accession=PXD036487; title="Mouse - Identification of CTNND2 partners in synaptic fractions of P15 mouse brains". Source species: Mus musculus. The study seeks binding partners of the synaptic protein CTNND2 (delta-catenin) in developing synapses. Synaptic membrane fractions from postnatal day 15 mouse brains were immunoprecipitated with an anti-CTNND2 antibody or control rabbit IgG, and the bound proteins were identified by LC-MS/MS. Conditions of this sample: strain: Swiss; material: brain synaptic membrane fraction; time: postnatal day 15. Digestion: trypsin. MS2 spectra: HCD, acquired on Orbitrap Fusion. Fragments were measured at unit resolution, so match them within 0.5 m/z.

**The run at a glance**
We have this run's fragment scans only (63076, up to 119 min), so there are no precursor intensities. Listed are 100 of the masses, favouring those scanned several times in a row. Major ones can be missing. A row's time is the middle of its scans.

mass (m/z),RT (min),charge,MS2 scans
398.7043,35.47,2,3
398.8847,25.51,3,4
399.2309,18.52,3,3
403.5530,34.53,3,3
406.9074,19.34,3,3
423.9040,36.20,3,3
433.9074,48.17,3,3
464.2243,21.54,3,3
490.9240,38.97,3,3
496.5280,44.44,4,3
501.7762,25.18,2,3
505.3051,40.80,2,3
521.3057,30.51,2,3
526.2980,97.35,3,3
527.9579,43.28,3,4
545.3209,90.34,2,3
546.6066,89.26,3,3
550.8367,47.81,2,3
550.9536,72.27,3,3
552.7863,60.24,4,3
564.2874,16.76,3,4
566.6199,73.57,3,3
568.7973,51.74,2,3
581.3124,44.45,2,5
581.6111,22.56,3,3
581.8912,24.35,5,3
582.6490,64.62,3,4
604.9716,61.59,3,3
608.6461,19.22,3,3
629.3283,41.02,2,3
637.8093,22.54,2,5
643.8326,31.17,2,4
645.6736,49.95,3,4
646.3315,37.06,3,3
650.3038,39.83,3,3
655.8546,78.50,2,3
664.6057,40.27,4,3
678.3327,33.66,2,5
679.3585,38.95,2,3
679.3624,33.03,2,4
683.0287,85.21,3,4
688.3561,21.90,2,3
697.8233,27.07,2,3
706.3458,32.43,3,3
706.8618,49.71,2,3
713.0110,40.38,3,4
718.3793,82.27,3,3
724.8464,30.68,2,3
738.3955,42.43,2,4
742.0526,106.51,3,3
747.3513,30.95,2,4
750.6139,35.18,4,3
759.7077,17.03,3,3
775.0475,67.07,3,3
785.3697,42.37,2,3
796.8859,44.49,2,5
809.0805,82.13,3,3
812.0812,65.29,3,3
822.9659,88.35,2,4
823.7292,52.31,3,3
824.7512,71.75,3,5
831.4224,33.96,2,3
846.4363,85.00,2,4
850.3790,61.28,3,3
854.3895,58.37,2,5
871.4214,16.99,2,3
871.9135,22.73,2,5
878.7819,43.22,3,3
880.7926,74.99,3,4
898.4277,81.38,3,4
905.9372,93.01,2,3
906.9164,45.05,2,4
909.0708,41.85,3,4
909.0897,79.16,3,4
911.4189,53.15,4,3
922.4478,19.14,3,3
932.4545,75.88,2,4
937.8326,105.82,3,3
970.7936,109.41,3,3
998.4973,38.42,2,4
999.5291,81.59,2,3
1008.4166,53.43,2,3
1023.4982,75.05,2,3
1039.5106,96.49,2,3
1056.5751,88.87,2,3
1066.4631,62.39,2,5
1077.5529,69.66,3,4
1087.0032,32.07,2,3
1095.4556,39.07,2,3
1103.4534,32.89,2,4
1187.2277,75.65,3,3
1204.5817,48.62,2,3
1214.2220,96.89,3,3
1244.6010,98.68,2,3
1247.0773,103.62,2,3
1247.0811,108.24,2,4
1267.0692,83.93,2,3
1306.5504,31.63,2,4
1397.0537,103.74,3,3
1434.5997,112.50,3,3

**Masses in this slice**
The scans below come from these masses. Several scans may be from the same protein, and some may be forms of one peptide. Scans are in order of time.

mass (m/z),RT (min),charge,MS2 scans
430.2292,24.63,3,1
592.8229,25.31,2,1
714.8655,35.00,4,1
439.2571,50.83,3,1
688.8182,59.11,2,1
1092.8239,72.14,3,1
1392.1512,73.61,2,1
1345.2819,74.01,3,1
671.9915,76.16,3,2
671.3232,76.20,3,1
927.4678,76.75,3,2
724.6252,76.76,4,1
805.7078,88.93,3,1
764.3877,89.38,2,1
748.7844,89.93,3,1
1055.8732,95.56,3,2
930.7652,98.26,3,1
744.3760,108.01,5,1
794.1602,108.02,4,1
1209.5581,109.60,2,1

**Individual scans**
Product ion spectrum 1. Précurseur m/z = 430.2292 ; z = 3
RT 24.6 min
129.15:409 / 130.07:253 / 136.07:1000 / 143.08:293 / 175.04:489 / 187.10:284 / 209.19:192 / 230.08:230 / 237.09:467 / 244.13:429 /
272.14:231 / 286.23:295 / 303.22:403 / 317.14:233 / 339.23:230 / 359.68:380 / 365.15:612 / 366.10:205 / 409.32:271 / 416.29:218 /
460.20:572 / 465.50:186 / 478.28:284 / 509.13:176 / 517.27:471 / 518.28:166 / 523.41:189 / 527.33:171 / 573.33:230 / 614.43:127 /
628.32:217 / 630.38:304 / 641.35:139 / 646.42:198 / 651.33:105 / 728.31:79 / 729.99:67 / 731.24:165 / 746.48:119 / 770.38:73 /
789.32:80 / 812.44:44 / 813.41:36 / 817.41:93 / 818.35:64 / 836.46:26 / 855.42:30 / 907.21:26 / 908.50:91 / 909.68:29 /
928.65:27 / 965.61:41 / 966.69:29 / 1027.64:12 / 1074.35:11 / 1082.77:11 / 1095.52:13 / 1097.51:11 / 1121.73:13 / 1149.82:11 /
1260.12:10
What it could be: {"KCEPIVM(ox)TVPR": 0.90}
Protein: Coronin-1B (Coro1b, Q9WUM3)
Identified fragments:
y1: 175.04
y2: 272.14
y4++: 237.09
y6++: 359.68
y7++: 416.29
y8: 928.65
b4++: 230.08
b5++: 286.23
b7: 817.41
b7++: 409.32
b8++: 460.20
b9++: 509.13

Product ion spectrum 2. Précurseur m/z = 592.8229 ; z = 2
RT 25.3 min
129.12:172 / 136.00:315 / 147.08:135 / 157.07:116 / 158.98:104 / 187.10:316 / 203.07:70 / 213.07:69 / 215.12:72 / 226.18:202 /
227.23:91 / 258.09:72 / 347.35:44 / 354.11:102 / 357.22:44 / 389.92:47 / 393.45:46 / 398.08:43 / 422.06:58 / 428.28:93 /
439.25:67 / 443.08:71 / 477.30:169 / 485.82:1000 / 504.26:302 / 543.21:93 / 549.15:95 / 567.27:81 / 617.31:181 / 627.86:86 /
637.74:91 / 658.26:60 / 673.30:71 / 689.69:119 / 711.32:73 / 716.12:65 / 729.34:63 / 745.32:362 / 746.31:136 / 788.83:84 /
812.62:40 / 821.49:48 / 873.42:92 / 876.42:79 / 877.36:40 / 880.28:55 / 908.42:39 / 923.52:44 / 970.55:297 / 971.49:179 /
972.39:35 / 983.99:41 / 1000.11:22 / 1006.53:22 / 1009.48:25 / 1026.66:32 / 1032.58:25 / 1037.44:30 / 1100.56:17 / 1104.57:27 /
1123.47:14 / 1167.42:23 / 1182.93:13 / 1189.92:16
What it could be: {"TLPQQLGGQSR": 0.99}
Protein: Cytosolic carboxypeptidase 1 (Agtpbp1, Q641K1)
Identified fragments:
y5: 504.26
y6: 617.31
y7: 745.32
y8: 873.42
y9: 970.55
y9++: 485.82
b2: 215.12
b9: 923.52
y1-H2O: 157.07
y8-H2O++: 428.28
a2: 187.10
y7 iso1: 746.31
y9 iso1: 971.49

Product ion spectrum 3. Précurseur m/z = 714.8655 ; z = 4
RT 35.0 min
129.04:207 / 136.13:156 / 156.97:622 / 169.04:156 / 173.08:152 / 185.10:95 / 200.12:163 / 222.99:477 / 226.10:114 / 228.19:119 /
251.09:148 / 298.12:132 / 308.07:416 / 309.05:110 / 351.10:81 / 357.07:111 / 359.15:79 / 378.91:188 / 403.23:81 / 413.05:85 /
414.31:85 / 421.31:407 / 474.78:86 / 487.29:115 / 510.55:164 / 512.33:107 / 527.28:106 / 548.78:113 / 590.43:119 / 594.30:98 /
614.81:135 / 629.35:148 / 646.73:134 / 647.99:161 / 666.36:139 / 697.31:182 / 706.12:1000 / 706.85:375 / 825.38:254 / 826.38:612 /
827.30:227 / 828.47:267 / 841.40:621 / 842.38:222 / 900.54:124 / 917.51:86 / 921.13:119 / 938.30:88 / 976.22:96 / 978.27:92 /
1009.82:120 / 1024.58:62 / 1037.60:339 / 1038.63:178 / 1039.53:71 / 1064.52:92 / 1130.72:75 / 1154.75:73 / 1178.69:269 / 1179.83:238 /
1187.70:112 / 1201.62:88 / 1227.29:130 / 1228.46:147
What it could be: {"RQITDLVDQSIQINAHCFVVTADNR": 0.85}
Protein: Neurobeachin (Nbea, Q9EPN1)
Identified fragments:
y9: 1024.58
b5++: 308.07
b7: 826.38
b22++: 1227.29
y1-H2O: 156.97
a1: 129.04
b7 iso1: 827.30

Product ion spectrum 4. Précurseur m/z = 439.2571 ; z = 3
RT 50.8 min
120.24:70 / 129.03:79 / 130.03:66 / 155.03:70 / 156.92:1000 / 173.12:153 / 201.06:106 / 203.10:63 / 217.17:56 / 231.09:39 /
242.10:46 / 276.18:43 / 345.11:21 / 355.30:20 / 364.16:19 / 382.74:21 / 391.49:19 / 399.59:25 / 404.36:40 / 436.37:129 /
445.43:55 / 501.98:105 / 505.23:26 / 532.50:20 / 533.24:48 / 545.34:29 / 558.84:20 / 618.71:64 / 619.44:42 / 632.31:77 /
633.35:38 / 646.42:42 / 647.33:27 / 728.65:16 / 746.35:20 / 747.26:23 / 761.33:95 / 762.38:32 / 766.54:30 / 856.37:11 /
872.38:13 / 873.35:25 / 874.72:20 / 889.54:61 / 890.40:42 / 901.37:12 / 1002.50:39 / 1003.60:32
What it could be: {"LSLLQEVEKTR": 0.99}
Protein: Kinesin-like protein KIF1A (Kif1a, P33173)
Identified fragments:
y2: 276.18
y4: 533.24
y5: 632.31
y6: 761.33
y7: 889.54
y7++: 445.43
y8: 1002.50
y8++: 501.98
b2: 201.06
y1-H2O: 156.92
y7-H2O++: 436.37
a2: 173.12
y5 iso1: 633.35
y6 iso1: 762.38
y7 iso1: 890.40

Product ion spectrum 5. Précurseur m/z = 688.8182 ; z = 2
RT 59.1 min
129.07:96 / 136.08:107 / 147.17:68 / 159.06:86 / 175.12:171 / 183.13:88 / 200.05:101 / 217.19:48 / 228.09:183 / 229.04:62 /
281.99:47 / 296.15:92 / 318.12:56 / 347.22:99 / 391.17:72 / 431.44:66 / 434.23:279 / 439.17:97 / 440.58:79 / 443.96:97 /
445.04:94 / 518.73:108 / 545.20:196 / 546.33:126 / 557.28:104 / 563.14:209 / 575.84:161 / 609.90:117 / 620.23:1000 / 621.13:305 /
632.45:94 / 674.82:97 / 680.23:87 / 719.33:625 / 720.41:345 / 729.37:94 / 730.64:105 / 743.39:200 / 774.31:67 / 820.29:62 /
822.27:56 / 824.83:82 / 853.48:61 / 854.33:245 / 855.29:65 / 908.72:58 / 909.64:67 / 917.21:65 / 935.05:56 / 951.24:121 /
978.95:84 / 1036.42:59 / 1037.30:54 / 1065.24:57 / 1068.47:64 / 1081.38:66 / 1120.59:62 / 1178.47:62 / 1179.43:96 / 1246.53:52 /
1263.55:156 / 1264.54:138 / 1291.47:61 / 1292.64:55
What it could be: unknown

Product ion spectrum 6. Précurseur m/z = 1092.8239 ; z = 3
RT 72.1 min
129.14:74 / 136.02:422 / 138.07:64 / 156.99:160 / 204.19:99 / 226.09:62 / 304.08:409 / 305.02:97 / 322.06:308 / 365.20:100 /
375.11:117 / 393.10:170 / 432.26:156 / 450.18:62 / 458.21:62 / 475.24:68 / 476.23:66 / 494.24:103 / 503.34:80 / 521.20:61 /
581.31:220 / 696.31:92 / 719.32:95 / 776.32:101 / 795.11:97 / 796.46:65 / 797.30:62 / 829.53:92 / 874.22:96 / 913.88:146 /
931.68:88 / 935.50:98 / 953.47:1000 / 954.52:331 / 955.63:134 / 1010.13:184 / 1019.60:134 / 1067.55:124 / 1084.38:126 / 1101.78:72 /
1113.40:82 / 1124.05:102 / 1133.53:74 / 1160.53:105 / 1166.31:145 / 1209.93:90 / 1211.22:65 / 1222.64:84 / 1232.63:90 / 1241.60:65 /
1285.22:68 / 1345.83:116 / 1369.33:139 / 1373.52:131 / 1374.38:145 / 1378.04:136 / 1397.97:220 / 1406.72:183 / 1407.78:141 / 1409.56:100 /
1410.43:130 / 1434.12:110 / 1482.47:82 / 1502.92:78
What it could be: unassigned

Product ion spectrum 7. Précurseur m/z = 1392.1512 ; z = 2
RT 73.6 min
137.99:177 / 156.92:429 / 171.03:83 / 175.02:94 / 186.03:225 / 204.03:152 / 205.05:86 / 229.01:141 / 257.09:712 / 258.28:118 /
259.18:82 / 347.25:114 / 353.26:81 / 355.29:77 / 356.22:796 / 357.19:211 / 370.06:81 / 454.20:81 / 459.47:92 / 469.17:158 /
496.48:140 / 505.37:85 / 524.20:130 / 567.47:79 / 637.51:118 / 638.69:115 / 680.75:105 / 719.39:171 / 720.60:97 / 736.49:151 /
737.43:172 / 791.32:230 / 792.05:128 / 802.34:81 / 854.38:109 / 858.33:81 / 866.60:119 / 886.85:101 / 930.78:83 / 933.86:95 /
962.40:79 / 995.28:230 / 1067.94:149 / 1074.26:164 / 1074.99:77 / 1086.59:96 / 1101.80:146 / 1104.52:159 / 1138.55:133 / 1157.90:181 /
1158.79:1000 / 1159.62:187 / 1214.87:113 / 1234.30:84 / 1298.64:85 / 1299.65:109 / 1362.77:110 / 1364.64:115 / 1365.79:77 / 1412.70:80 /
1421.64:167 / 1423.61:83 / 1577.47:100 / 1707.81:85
What it could be: {"NAAVLPAVGEGYGYGPESEMSQASAATR": 0.90}
Protein: RNA-binding protein 4B (Rbm4b, Q8VE92)
Identified fragments:
y1: 175.02
y3: 347.25
y5: 505.37
y8: 791.32
y11: 1138.55
y13: 1364.64
y14: 1421.64
y26++: 1299.65
b2: 186.03
b3: 257.09
b4: 356.22
b5: 469.17
b8: 736.49
b14: 1362.77
b8-NH3: 719.39
b11-NH3: 962.40
a3: 229.01
b4 iso1: 357.19
y13 iso1: 1365.79

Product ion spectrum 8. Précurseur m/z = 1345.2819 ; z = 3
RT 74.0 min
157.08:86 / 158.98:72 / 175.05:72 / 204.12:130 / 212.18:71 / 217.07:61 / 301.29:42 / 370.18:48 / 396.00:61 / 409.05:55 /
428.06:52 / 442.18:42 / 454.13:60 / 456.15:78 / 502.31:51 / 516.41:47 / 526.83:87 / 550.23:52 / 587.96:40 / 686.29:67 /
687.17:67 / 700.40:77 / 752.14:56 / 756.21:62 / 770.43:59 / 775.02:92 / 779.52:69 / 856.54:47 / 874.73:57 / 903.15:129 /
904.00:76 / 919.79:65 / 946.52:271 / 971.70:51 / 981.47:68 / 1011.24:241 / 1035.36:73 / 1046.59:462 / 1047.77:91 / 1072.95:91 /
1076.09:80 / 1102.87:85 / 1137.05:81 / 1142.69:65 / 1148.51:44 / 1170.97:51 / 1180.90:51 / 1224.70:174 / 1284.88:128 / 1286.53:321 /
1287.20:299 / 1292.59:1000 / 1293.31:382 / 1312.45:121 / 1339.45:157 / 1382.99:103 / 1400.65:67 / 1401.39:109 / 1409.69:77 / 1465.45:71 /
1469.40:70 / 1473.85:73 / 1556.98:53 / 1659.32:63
What it could be: {"SAPDGGDEETQEQLQDQIAESGSIEEEEKTDNATLLR isolated at M+1": 0.90}
Protein: WD repeat and FYVE domain-containing protein 3 (Wdfy3, Q6VNB8)
Identified fragments:
y1: 175.05
y4: 502.31
y9++: 516.41
y15++: 874.73
y16++: 903.15
y17++: 946.52
y18++: 1011.24
y19++: 1046.59
y22++: 1224.70
y26++: 1473.85
y35+++: 1292.59
b2: 158.98
b5: 428.06
b18++: 971.70
y1-H2O: 157.08
y10-H2O: 1142.69
y35-H2O+++: 1286.53

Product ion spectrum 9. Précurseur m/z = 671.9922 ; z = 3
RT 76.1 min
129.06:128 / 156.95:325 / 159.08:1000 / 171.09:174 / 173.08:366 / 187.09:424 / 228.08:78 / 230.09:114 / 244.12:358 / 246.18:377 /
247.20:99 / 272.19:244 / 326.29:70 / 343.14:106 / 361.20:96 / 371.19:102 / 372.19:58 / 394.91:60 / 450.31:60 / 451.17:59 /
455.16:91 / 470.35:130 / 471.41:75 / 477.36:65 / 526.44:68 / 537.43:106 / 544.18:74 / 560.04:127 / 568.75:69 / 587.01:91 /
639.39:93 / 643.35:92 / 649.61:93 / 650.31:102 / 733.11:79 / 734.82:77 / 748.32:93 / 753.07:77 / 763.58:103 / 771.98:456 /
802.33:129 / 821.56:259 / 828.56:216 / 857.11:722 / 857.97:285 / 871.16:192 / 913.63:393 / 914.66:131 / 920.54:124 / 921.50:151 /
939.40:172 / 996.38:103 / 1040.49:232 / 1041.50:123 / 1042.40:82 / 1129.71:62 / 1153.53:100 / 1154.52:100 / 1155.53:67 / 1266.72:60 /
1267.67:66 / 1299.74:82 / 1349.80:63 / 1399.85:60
What it could be: {"SVIGGCTQLLTHYYDDAR isolated at M+2": 0.99}
Protein: Long-chain-fatty-acid--CoA ligase 6 (Acsl6, Q91WC3)
Identified fragments:
y2: 246.18
y3: 361.20
y5: 639.39
y6: 802.33
y7: 939.40
y7++: 470.35
y8: 1040.49
y9: 1153.53
y10: 1266.72
y12++: 748.32
y14++: 828.56
y15++: 857.11
y16++: 913.63
b2: 187.09
b11++: 537.43
y2-H2O: 228.08
y3-H2O: 343.14
a2: 159.08
a3: 272.19
y8 iso1: 1041.50

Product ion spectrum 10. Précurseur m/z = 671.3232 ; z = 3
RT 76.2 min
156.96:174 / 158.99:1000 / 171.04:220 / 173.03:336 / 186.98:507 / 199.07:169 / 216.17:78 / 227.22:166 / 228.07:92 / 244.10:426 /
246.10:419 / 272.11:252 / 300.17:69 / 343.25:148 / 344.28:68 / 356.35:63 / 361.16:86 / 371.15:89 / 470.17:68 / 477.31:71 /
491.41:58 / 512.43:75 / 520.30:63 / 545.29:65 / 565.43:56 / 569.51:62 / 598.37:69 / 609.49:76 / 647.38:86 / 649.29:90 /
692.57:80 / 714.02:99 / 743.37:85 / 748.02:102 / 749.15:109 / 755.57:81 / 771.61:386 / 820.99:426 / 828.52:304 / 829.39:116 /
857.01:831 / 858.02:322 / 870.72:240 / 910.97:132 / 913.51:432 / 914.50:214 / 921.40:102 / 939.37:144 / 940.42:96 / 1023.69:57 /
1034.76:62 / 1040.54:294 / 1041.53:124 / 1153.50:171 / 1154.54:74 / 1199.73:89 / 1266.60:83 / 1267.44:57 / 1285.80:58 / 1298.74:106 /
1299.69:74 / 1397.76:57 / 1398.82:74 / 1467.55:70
What it could be: {"SVIGGCTQLLTHYYDDAR": 0.99}
Protein: Long-chain-fatty-acid--CoA ligase 6 (Acsl6, Q91WC3)
Identified fragments:
y2: 246.10
y3: 361.16
y7: 939.37
y7++: 470.17
y8: 1040.54
y9: 1153.50
y10: 1266.60
y14++: 828.52
y15++: 857.01
y16++: 913.51
y16+++: 609.49
b2: 186.98
b3: 300.17
y3-H2O: 343.25
y7-H2O: 921.40
a2: 158.99
a3: 272.11
y7 iso1: 940.42
y8 iso1: 1041.53
y9 iso1: 1154.54
y10 iso1: 1267.44

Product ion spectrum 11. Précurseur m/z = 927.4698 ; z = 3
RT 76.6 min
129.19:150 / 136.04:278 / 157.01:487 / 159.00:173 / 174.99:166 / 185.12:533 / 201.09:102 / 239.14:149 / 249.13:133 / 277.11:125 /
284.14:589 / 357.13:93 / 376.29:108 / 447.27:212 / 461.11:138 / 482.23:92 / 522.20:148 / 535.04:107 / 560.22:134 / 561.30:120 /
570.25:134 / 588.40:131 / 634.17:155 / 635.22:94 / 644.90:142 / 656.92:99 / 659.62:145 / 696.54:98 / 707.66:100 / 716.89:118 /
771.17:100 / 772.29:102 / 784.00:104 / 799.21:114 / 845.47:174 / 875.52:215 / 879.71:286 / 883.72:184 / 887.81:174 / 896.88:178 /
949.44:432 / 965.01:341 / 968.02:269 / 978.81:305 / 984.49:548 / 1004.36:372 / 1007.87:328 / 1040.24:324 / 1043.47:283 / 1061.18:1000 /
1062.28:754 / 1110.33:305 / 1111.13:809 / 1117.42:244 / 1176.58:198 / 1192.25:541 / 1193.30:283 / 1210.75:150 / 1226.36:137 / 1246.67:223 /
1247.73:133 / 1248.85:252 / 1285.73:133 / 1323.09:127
What it could be: {"IAVLYVGEGQSSSELAILSNEHGSYR isolated at M+1": 0.99}
Protein: Tuberin (Tsc2, Q61037)
Identified fragments:
y1: 174.99
y4: 482.23
y8: 949.44
y10++: 588.40
y11: 1246.67
y16++: 875.52
y18++: 968.02
y20++: 1061.18
y21++: 1110.33
y22++: 1192.25
y23++: 1248.85
b2: 185.12
b3: 284.14
b5: 560.22
b8: 845.47
b11: 1117.42
a12: 1176.58
a2 or y1-H2O: 157.01
Y immonium: 136.04
y11 iso1: 1247.73

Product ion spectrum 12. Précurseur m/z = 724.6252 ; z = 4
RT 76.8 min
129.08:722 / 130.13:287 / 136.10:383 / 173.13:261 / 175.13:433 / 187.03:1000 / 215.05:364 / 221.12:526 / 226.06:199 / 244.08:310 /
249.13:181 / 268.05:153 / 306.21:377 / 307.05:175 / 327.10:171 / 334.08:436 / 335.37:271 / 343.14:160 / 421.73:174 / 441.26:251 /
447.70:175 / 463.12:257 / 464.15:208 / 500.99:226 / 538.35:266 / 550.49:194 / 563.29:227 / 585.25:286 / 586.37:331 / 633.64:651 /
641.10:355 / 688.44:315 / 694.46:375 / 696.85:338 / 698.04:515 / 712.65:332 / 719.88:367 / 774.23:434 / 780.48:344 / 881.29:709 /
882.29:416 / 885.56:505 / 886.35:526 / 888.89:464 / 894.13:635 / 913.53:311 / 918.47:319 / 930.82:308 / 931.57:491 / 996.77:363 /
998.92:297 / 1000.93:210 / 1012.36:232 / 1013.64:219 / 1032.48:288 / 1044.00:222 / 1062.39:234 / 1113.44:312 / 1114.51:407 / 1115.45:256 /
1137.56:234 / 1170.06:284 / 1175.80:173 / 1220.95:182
What it could be: {"TLDQVTDMMVANSHNLIVTVKPANQR": 0.90}
Protein: Partitioning defective 6 homolog alpha (Pard6a, Q9Z101)
Identified fragments:
y1: 175.13
y5: 585.25
y8: 913.53
y9: 1012.36
y10++: 563.29
y16++: 881.29
y17++: 930.82
y18++: 996.77
y19++: 1062.39
y21++: 1170.06
b2: 215.05
b4-NH3: 441.26
a2: 187.03
b16++ or b8-H2O: 886.35

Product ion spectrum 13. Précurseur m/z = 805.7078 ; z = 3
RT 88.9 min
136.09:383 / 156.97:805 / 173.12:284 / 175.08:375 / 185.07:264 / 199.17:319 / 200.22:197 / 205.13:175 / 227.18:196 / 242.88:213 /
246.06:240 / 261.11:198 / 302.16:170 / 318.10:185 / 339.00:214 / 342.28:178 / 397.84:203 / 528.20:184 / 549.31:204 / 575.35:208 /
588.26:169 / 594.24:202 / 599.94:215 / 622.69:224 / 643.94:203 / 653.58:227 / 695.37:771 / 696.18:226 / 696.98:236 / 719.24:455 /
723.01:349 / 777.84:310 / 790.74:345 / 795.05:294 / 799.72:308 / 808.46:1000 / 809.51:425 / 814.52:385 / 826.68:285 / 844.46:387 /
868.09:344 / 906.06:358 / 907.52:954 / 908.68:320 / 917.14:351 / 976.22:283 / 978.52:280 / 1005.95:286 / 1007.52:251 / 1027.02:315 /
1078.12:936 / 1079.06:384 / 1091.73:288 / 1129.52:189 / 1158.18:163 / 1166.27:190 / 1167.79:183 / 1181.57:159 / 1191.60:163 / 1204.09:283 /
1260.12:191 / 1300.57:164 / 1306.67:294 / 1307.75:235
What it could be: {"MEDEMDRLATNMAVITNFSAR": 0.99}
Protein: Vacuolar protein sorting-associated protein 51 homolog (Vps51, Q3UVL4)
Identified fragments:
y1: 175.08
y2: 246.06
y5: 594.24
y6: 695.37
y7: 808.46
y8: 907.52
y9: 978.52
y19++: 1078.12
b2: 261.11
b12++ or y19+++: 719.24
b11 or y12-H2O: 1306.67
prec-H2O+++: 799.72
y6 iso1: 696.18
y7 iso1: 809.51
y8 iso1: 908.68

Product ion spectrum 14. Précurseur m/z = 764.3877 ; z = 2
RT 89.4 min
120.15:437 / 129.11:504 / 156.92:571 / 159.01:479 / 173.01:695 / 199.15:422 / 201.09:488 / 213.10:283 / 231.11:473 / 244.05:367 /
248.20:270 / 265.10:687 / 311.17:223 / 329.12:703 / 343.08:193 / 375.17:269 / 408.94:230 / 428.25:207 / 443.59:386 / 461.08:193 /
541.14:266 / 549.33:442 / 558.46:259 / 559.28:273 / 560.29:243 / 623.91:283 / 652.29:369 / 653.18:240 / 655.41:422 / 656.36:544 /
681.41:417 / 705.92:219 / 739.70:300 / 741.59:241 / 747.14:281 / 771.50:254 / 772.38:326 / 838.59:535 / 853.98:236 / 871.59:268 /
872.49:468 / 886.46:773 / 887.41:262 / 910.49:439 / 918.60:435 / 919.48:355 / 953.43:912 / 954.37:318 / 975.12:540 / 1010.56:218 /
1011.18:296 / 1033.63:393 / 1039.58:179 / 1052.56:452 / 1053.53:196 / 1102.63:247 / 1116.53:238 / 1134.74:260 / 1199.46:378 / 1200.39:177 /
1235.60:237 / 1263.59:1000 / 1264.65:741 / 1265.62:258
What it could be: {"RLISSVDDFTEFV": 0.99}
Protein: Tuberin (Tsc2, Q61037)
Identified fragments:
y2: 265.10
y7: 872.49
b6: 656.36
b7: 771.50
b8: 886.46
b9: 1033.63
b11: 1263.59
b12++: 705.92
b10-H2O: 1116.53
a1: 129.11
a11: 1235.60
F immonium: 120.15
b8 iso1: 887.41
b11 iso1: 1264.65

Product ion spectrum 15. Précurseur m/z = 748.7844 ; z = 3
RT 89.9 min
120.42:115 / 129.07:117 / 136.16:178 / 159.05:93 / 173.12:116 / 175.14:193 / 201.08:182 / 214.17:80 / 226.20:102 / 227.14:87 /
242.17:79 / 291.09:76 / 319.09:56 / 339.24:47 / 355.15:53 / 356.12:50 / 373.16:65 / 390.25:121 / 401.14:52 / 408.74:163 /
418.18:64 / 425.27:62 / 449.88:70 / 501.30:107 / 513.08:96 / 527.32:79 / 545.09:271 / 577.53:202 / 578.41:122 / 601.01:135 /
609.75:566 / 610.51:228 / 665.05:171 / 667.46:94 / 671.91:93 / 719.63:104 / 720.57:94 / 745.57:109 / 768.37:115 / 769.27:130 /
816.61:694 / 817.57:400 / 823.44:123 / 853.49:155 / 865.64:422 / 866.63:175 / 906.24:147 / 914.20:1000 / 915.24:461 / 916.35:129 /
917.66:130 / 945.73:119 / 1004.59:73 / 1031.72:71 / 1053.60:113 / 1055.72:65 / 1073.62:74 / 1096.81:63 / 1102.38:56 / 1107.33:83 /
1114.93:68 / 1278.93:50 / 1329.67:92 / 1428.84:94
What it could be: {"VGGGFPPPPPARPPPVLLPLLR": 0.99}
Protein: non-specific serine/threonine protein kinase (Lmtk3, A0A3B2WCD2)
Identified fragments:
y1: 175.14
y3: 401.14
y7: 823.44
y10: 1114.93
y12++: 671.91
y14++: 768.37
y15++: 816.61
y15+++: 545.09
y16++: 865.64
y16+++: 577.53
y17++: 914.20
y17+++: 609.75
y21++: 1073.62
b3: 214.17
b5: 418.18
b8++: 355.15
y10-H2O: 1096.81
a2: 129.07
a5: 390.25

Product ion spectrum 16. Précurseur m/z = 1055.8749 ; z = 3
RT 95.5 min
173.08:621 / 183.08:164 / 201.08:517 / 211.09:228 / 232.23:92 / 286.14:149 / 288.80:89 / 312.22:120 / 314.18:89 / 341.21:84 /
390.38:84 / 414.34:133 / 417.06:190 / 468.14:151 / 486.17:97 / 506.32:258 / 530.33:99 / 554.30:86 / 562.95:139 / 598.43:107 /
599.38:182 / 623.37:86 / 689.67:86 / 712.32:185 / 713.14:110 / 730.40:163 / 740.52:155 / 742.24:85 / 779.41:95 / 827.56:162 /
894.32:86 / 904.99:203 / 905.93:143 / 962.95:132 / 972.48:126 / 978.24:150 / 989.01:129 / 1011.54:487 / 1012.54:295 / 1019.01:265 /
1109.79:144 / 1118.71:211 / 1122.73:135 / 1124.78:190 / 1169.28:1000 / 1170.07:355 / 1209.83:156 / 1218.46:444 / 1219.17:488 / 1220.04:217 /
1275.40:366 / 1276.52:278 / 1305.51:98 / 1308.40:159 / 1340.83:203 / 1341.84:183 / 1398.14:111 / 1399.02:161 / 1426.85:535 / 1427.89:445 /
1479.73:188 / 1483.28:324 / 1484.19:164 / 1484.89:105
What it could be: {"SILGDMLVTQALDSQNPEELPSPEQLKGR": 0.99}
Protein: 1-phosphatidylinositol 4,5-bisphosphate phosphodiesterase delta-3 (Plcd3, Q8K2J0)
Identified fragments:
y2: 232.23
y7: 827.56
y7++: 414.34
y9: 1011.54
y9++: 506.32
y10: 1124.78
y10++: 562.95
y13: 1479.73
y16++: 904.99
y17++: 962.95
y18++: 1019.01
y20++: 1118.71
y21++: 1169.28
y23++: 1275.40
y24++: 1340.83
y24+++: 894.32
y25++: 1398.14
y26++: 1426.85
y27++: 1483.28
b2: 201.08
b3: 314.18
b5: 486.17
b2-H2O: 183.08
b5-H2O: 468.14
a2: 173.08
a3: 286.14
b7-H2O or y6-H2O: 712.32
y6 or b7: 730.40
b23-H2O++ or y22-H2O++: 1209.83
y22++ or b23++: 1218.46
y9 iso1: 1012.54

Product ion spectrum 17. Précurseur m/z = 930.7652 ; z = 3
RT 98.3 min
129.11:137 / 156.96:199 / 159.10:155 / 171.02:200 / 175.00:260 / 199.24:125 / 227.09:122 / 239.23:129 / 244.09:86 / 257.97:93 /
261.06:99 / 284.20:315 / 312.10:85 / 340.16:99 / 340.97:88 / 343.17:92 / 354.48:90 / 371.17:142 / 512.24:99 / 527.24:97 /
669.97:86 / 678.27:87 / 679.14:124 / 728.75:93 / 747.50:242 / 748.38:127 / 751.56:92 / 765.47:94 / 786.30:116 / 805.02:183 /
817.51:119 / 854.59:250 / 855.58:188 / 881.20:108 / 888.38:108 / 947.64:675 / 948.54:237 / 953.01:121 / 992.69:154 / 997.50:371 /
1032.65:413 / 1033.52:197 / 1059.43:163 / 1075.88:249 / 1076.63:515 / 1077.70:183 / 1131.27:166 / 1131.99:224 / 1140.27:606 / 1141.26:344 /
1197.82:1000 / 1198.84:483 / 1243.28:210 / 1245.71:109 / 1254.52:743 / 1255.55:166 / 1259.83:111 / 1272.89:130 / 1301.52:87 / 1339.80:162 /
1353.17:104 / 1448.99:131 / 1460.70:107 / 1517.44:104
What it could be: {"IGILDQSAVWVDEMNYYDMRTDR": 0.99}
Protein: Exocyst complex component 2 (Exoc2, Q9D4H1)
Identified fragments:
y1: 175.00
y5: 678.27
y11++: 747.50
y12++: 805.02
y13++: 854.59
y14++: 947.64
y16++: 1032.65
y17++: 1075.88
y18++: 1140.27
y19++: 1197.82
y20++: 1254.52
b2: 171.02
b3: 284.20
b4++: 199.24
b5: 512.24
y1-H2O: 156.96
W immonium: 159.10

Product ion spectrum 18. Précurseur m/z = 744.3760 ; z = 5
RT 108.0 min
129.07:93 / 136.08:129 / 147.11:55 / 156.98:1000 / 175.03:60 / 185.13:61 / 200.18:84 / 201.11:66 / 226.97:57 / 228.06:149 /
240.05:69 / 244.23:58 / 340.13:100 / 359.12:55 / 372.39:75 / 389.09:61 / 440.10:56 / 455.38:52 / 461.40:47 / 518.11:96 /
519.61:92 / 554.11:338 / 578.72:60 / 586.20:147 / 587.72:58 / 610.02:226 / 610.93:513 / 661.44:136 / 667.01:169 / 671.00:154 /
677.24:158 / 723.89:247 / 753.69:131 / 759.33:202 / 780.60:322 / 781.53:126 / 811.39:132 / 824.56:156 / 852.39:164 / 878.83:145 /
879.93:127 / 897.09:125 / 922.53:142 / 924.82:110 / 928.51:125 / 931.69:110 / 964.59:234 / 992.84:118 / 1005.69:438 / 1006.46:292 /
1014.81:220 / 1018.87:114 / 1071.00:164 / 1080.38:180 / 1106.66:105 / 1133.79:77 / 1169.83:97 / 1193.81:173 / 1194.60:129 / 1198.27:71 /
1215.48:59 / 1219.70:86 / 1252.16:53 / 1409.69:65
What it could be: {"(pyro)-QALEDLEKTSGHDHPDVATMLNILALVYRDQNK": 0.90}
Protein: Kinesin light chain 2 (Klc2, O88448) (or a close relative)
Identified fragments:
y1: 147.11
y3: 389.09
y7: 922.53
y9: 1106.66
y9++: 554.11
y10: 1219.70
y11++: 667.01
y12++: 723.89
y13++: 780.60
b16++: 878.83
b17++: 928.51
b19++: 1014.81
b22++: 1193.81
y1-H2O: 129.07
b19-H2O++: 1005.69
b20-H2O++: 1071.00
b20++ or b10-H2O: 1080.38
Y immonium: 136.08

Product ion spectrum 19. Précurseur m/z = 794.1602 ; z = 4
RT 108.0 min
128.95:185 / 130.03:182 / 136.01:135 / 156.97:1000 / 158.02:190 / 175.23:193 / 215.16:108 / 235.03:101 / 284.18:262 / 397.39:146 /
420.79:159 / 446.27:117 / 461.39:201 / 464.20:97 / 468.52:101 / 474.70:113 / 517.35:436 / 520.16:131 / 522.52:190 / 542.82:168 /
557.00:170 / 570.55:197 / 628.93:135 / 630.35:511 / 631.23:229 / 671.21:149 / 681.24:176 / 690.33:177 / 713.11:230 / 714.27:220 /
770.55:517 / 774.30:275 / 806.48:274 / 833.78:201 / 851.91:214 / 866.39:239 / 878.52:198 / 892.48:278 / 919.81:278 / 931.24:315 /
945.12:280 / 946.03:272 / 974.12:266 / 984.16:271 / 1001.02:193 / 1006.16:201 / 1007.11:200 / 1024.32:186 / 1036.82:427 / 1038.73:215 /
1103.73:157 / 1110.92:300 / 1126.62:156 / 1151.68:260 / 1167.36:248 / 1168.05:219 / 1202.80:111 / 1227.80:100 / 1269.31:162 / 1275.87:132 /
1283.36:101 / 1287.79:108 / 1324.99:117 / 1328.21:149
What it could be: {"GILLQAN(deam)SDKDMHDWLYAFNPLLAGTIR": 0.50, "GILLQANSDKDMHDWLYAFNPLLAGTIR isolated at M+1": 0.30, "GILLQ(deam)ANSDKDMHDWLYAFNPLLAGTIR": 0.10}
Protein: Kinesin-like protein KIF1A (Kif1a, P33173)
Identified fragments for the first candidate:
y1: 175.23
y4: 446.27
y5: 517.35
y6: 630.35
y8++: 420.79
y23++: 1324.99
b3: 284.18
b4: 397.39
b12: 1287.79
b13++: 713.11
b14++: 770.55
b16++: 919.81
b18++: 1036.82
b19++: 1110.92
y1-H2O: 156.97
Y immonium: 136.01
y6 iso1: 631.23

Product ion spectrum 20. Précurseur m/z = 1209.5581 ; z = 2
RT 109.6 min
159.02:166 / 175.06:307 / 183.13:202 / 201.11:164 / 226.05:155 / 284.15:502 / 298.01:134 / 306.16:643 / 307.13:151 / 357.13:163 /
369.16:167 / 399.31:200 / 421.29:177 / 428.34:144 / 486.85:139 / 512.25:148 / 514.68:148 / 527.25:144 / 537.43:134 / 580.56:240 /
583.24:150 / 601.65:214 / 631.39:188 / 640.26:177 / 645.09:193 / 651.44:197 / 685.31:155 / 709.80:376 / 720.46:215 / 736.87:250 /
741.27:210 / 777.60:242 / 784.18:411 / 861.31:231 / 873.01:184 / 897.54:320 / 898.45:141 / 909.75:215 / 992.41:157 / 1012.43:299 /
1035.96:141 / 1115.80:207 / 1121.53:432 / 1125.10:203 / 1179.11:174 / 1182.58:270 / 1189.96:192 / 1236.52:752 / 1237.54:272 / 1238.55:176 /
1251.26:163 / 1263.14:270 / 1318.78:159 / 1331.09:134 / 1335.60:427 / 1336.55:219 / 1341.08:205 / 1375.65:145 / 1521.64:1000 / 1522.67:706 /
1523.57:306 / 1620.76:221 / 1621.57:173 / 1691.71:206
Compared with scan 17, the neutral mass is about 372.17 Da lighter. Recurring here: scan 17's b3, b5 and y1. Moved by the same mass: that scan's y5 to 306.16 (y2 here).
What it could be: {"IGILDQSAVWVDEMNYYDMR": 0.99}
Protein: Exocyst complex component 2 (Exoc2, Q9D4H1)
Identified fragments:
y1: 175.06
y2: 306.16
y3: 421.29
y6: 861.31
y7: 992.41
y8: 1121.53
y9: 1236.52
y10: 1335.60
y11: 1521.64
y12: 1620.76
y13: 1691.71
b3: 284.15
b5: 512.25
b6: 640.26
b9: 897.54
b11: 1182.58
W immonium: 159.02
b9 iso1: 898.45
y9 iso1: 1237.54
y10 iso1: 1336.55
y11 iso1: 1522.67
y12 iso1: 1621.57

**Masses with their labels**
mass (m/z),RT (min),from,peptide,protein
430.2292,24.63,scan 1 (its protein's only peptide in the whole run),KCEPIVM(ox)TVPR,Coro1b (rests on one peptide)
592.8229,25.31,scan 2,TLPQQLGGQSR,Agtpbp1
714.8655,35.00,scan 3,RQITDLVDQSIQINAHCFVVTADNR,Nbea
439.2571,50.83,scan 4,LSLLQEVEKTR,Kif1a
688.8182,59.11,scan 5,unknown,-
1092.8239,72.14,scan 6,unknown,-
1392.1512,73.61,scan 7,NAAVLPAVGEGYGYGPESEMSQASAATR,Rbm4b
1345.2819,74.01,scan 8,SAPDGGDEETQEQLQDQIAESGSIEEEEKTDNATLLR isolated at M+1,Wdfy3
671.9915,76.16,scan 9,SVIGGCTQLLTHYYDDAR isolated at M+2,Acsl6
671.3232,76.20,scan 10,SVIGGCTQLLTHYYDDAR,Acsl6
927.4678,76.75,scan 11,IAVLYVGEGQSSSELAILSNEHGSYR isolated at M+1,Tsc2
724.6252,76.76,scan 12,TLDQVTDMMVANSHNLIVTVKPANQR,Pard6a
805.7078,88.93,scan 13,MEDEMDRLATNMAVITNFSAR,Vps51
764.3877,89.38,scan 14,RLISSVDDFTEFV,Tsc2
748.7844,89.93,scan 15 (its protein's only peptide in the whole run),VGGGFPPPPPARPPPVLLPLLR,Lmtk3 (rests on one peptide)
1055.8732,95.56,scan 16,SILGDMLVTQALDSQNPEELPSPEQLKGR,Plcd3
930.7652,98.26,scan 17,IGILDQSAVWVDEMNYYDMRTDR,Exoc2
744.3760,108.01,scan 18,(pyro)-QALEDLEKTSGHDHPDVATMLNILALVYRDQNK,Klc2 (or a close relative)
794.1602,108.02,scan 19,GILLQAN(deam)SDKDMHDWLYAFNPLLAGTIR (modification uncertain),Kif1a
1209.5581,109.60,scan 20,IGILDQSAVWVDEMNYYDMR,Exoc2

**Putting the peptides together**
- Scans 4 and 19: 2 peptides of Kinesin-like protein KIF1A (Kif1a, P33173). These scans cover residues 1387-1397 and 1655-1682 of its 1695 residues.
- Scans 11 and 14: 2 peptides of Tuberin (Tsc2, Q61037). These scans cover residues 1546-1571 and 1802-1814 of its 1814 residues.
- Scans 17 and 20: 2 peptides of Exocyst complex component 2 (Exoc2, Q9D4H1). These scans cover residues 98-120 of its 924 residues.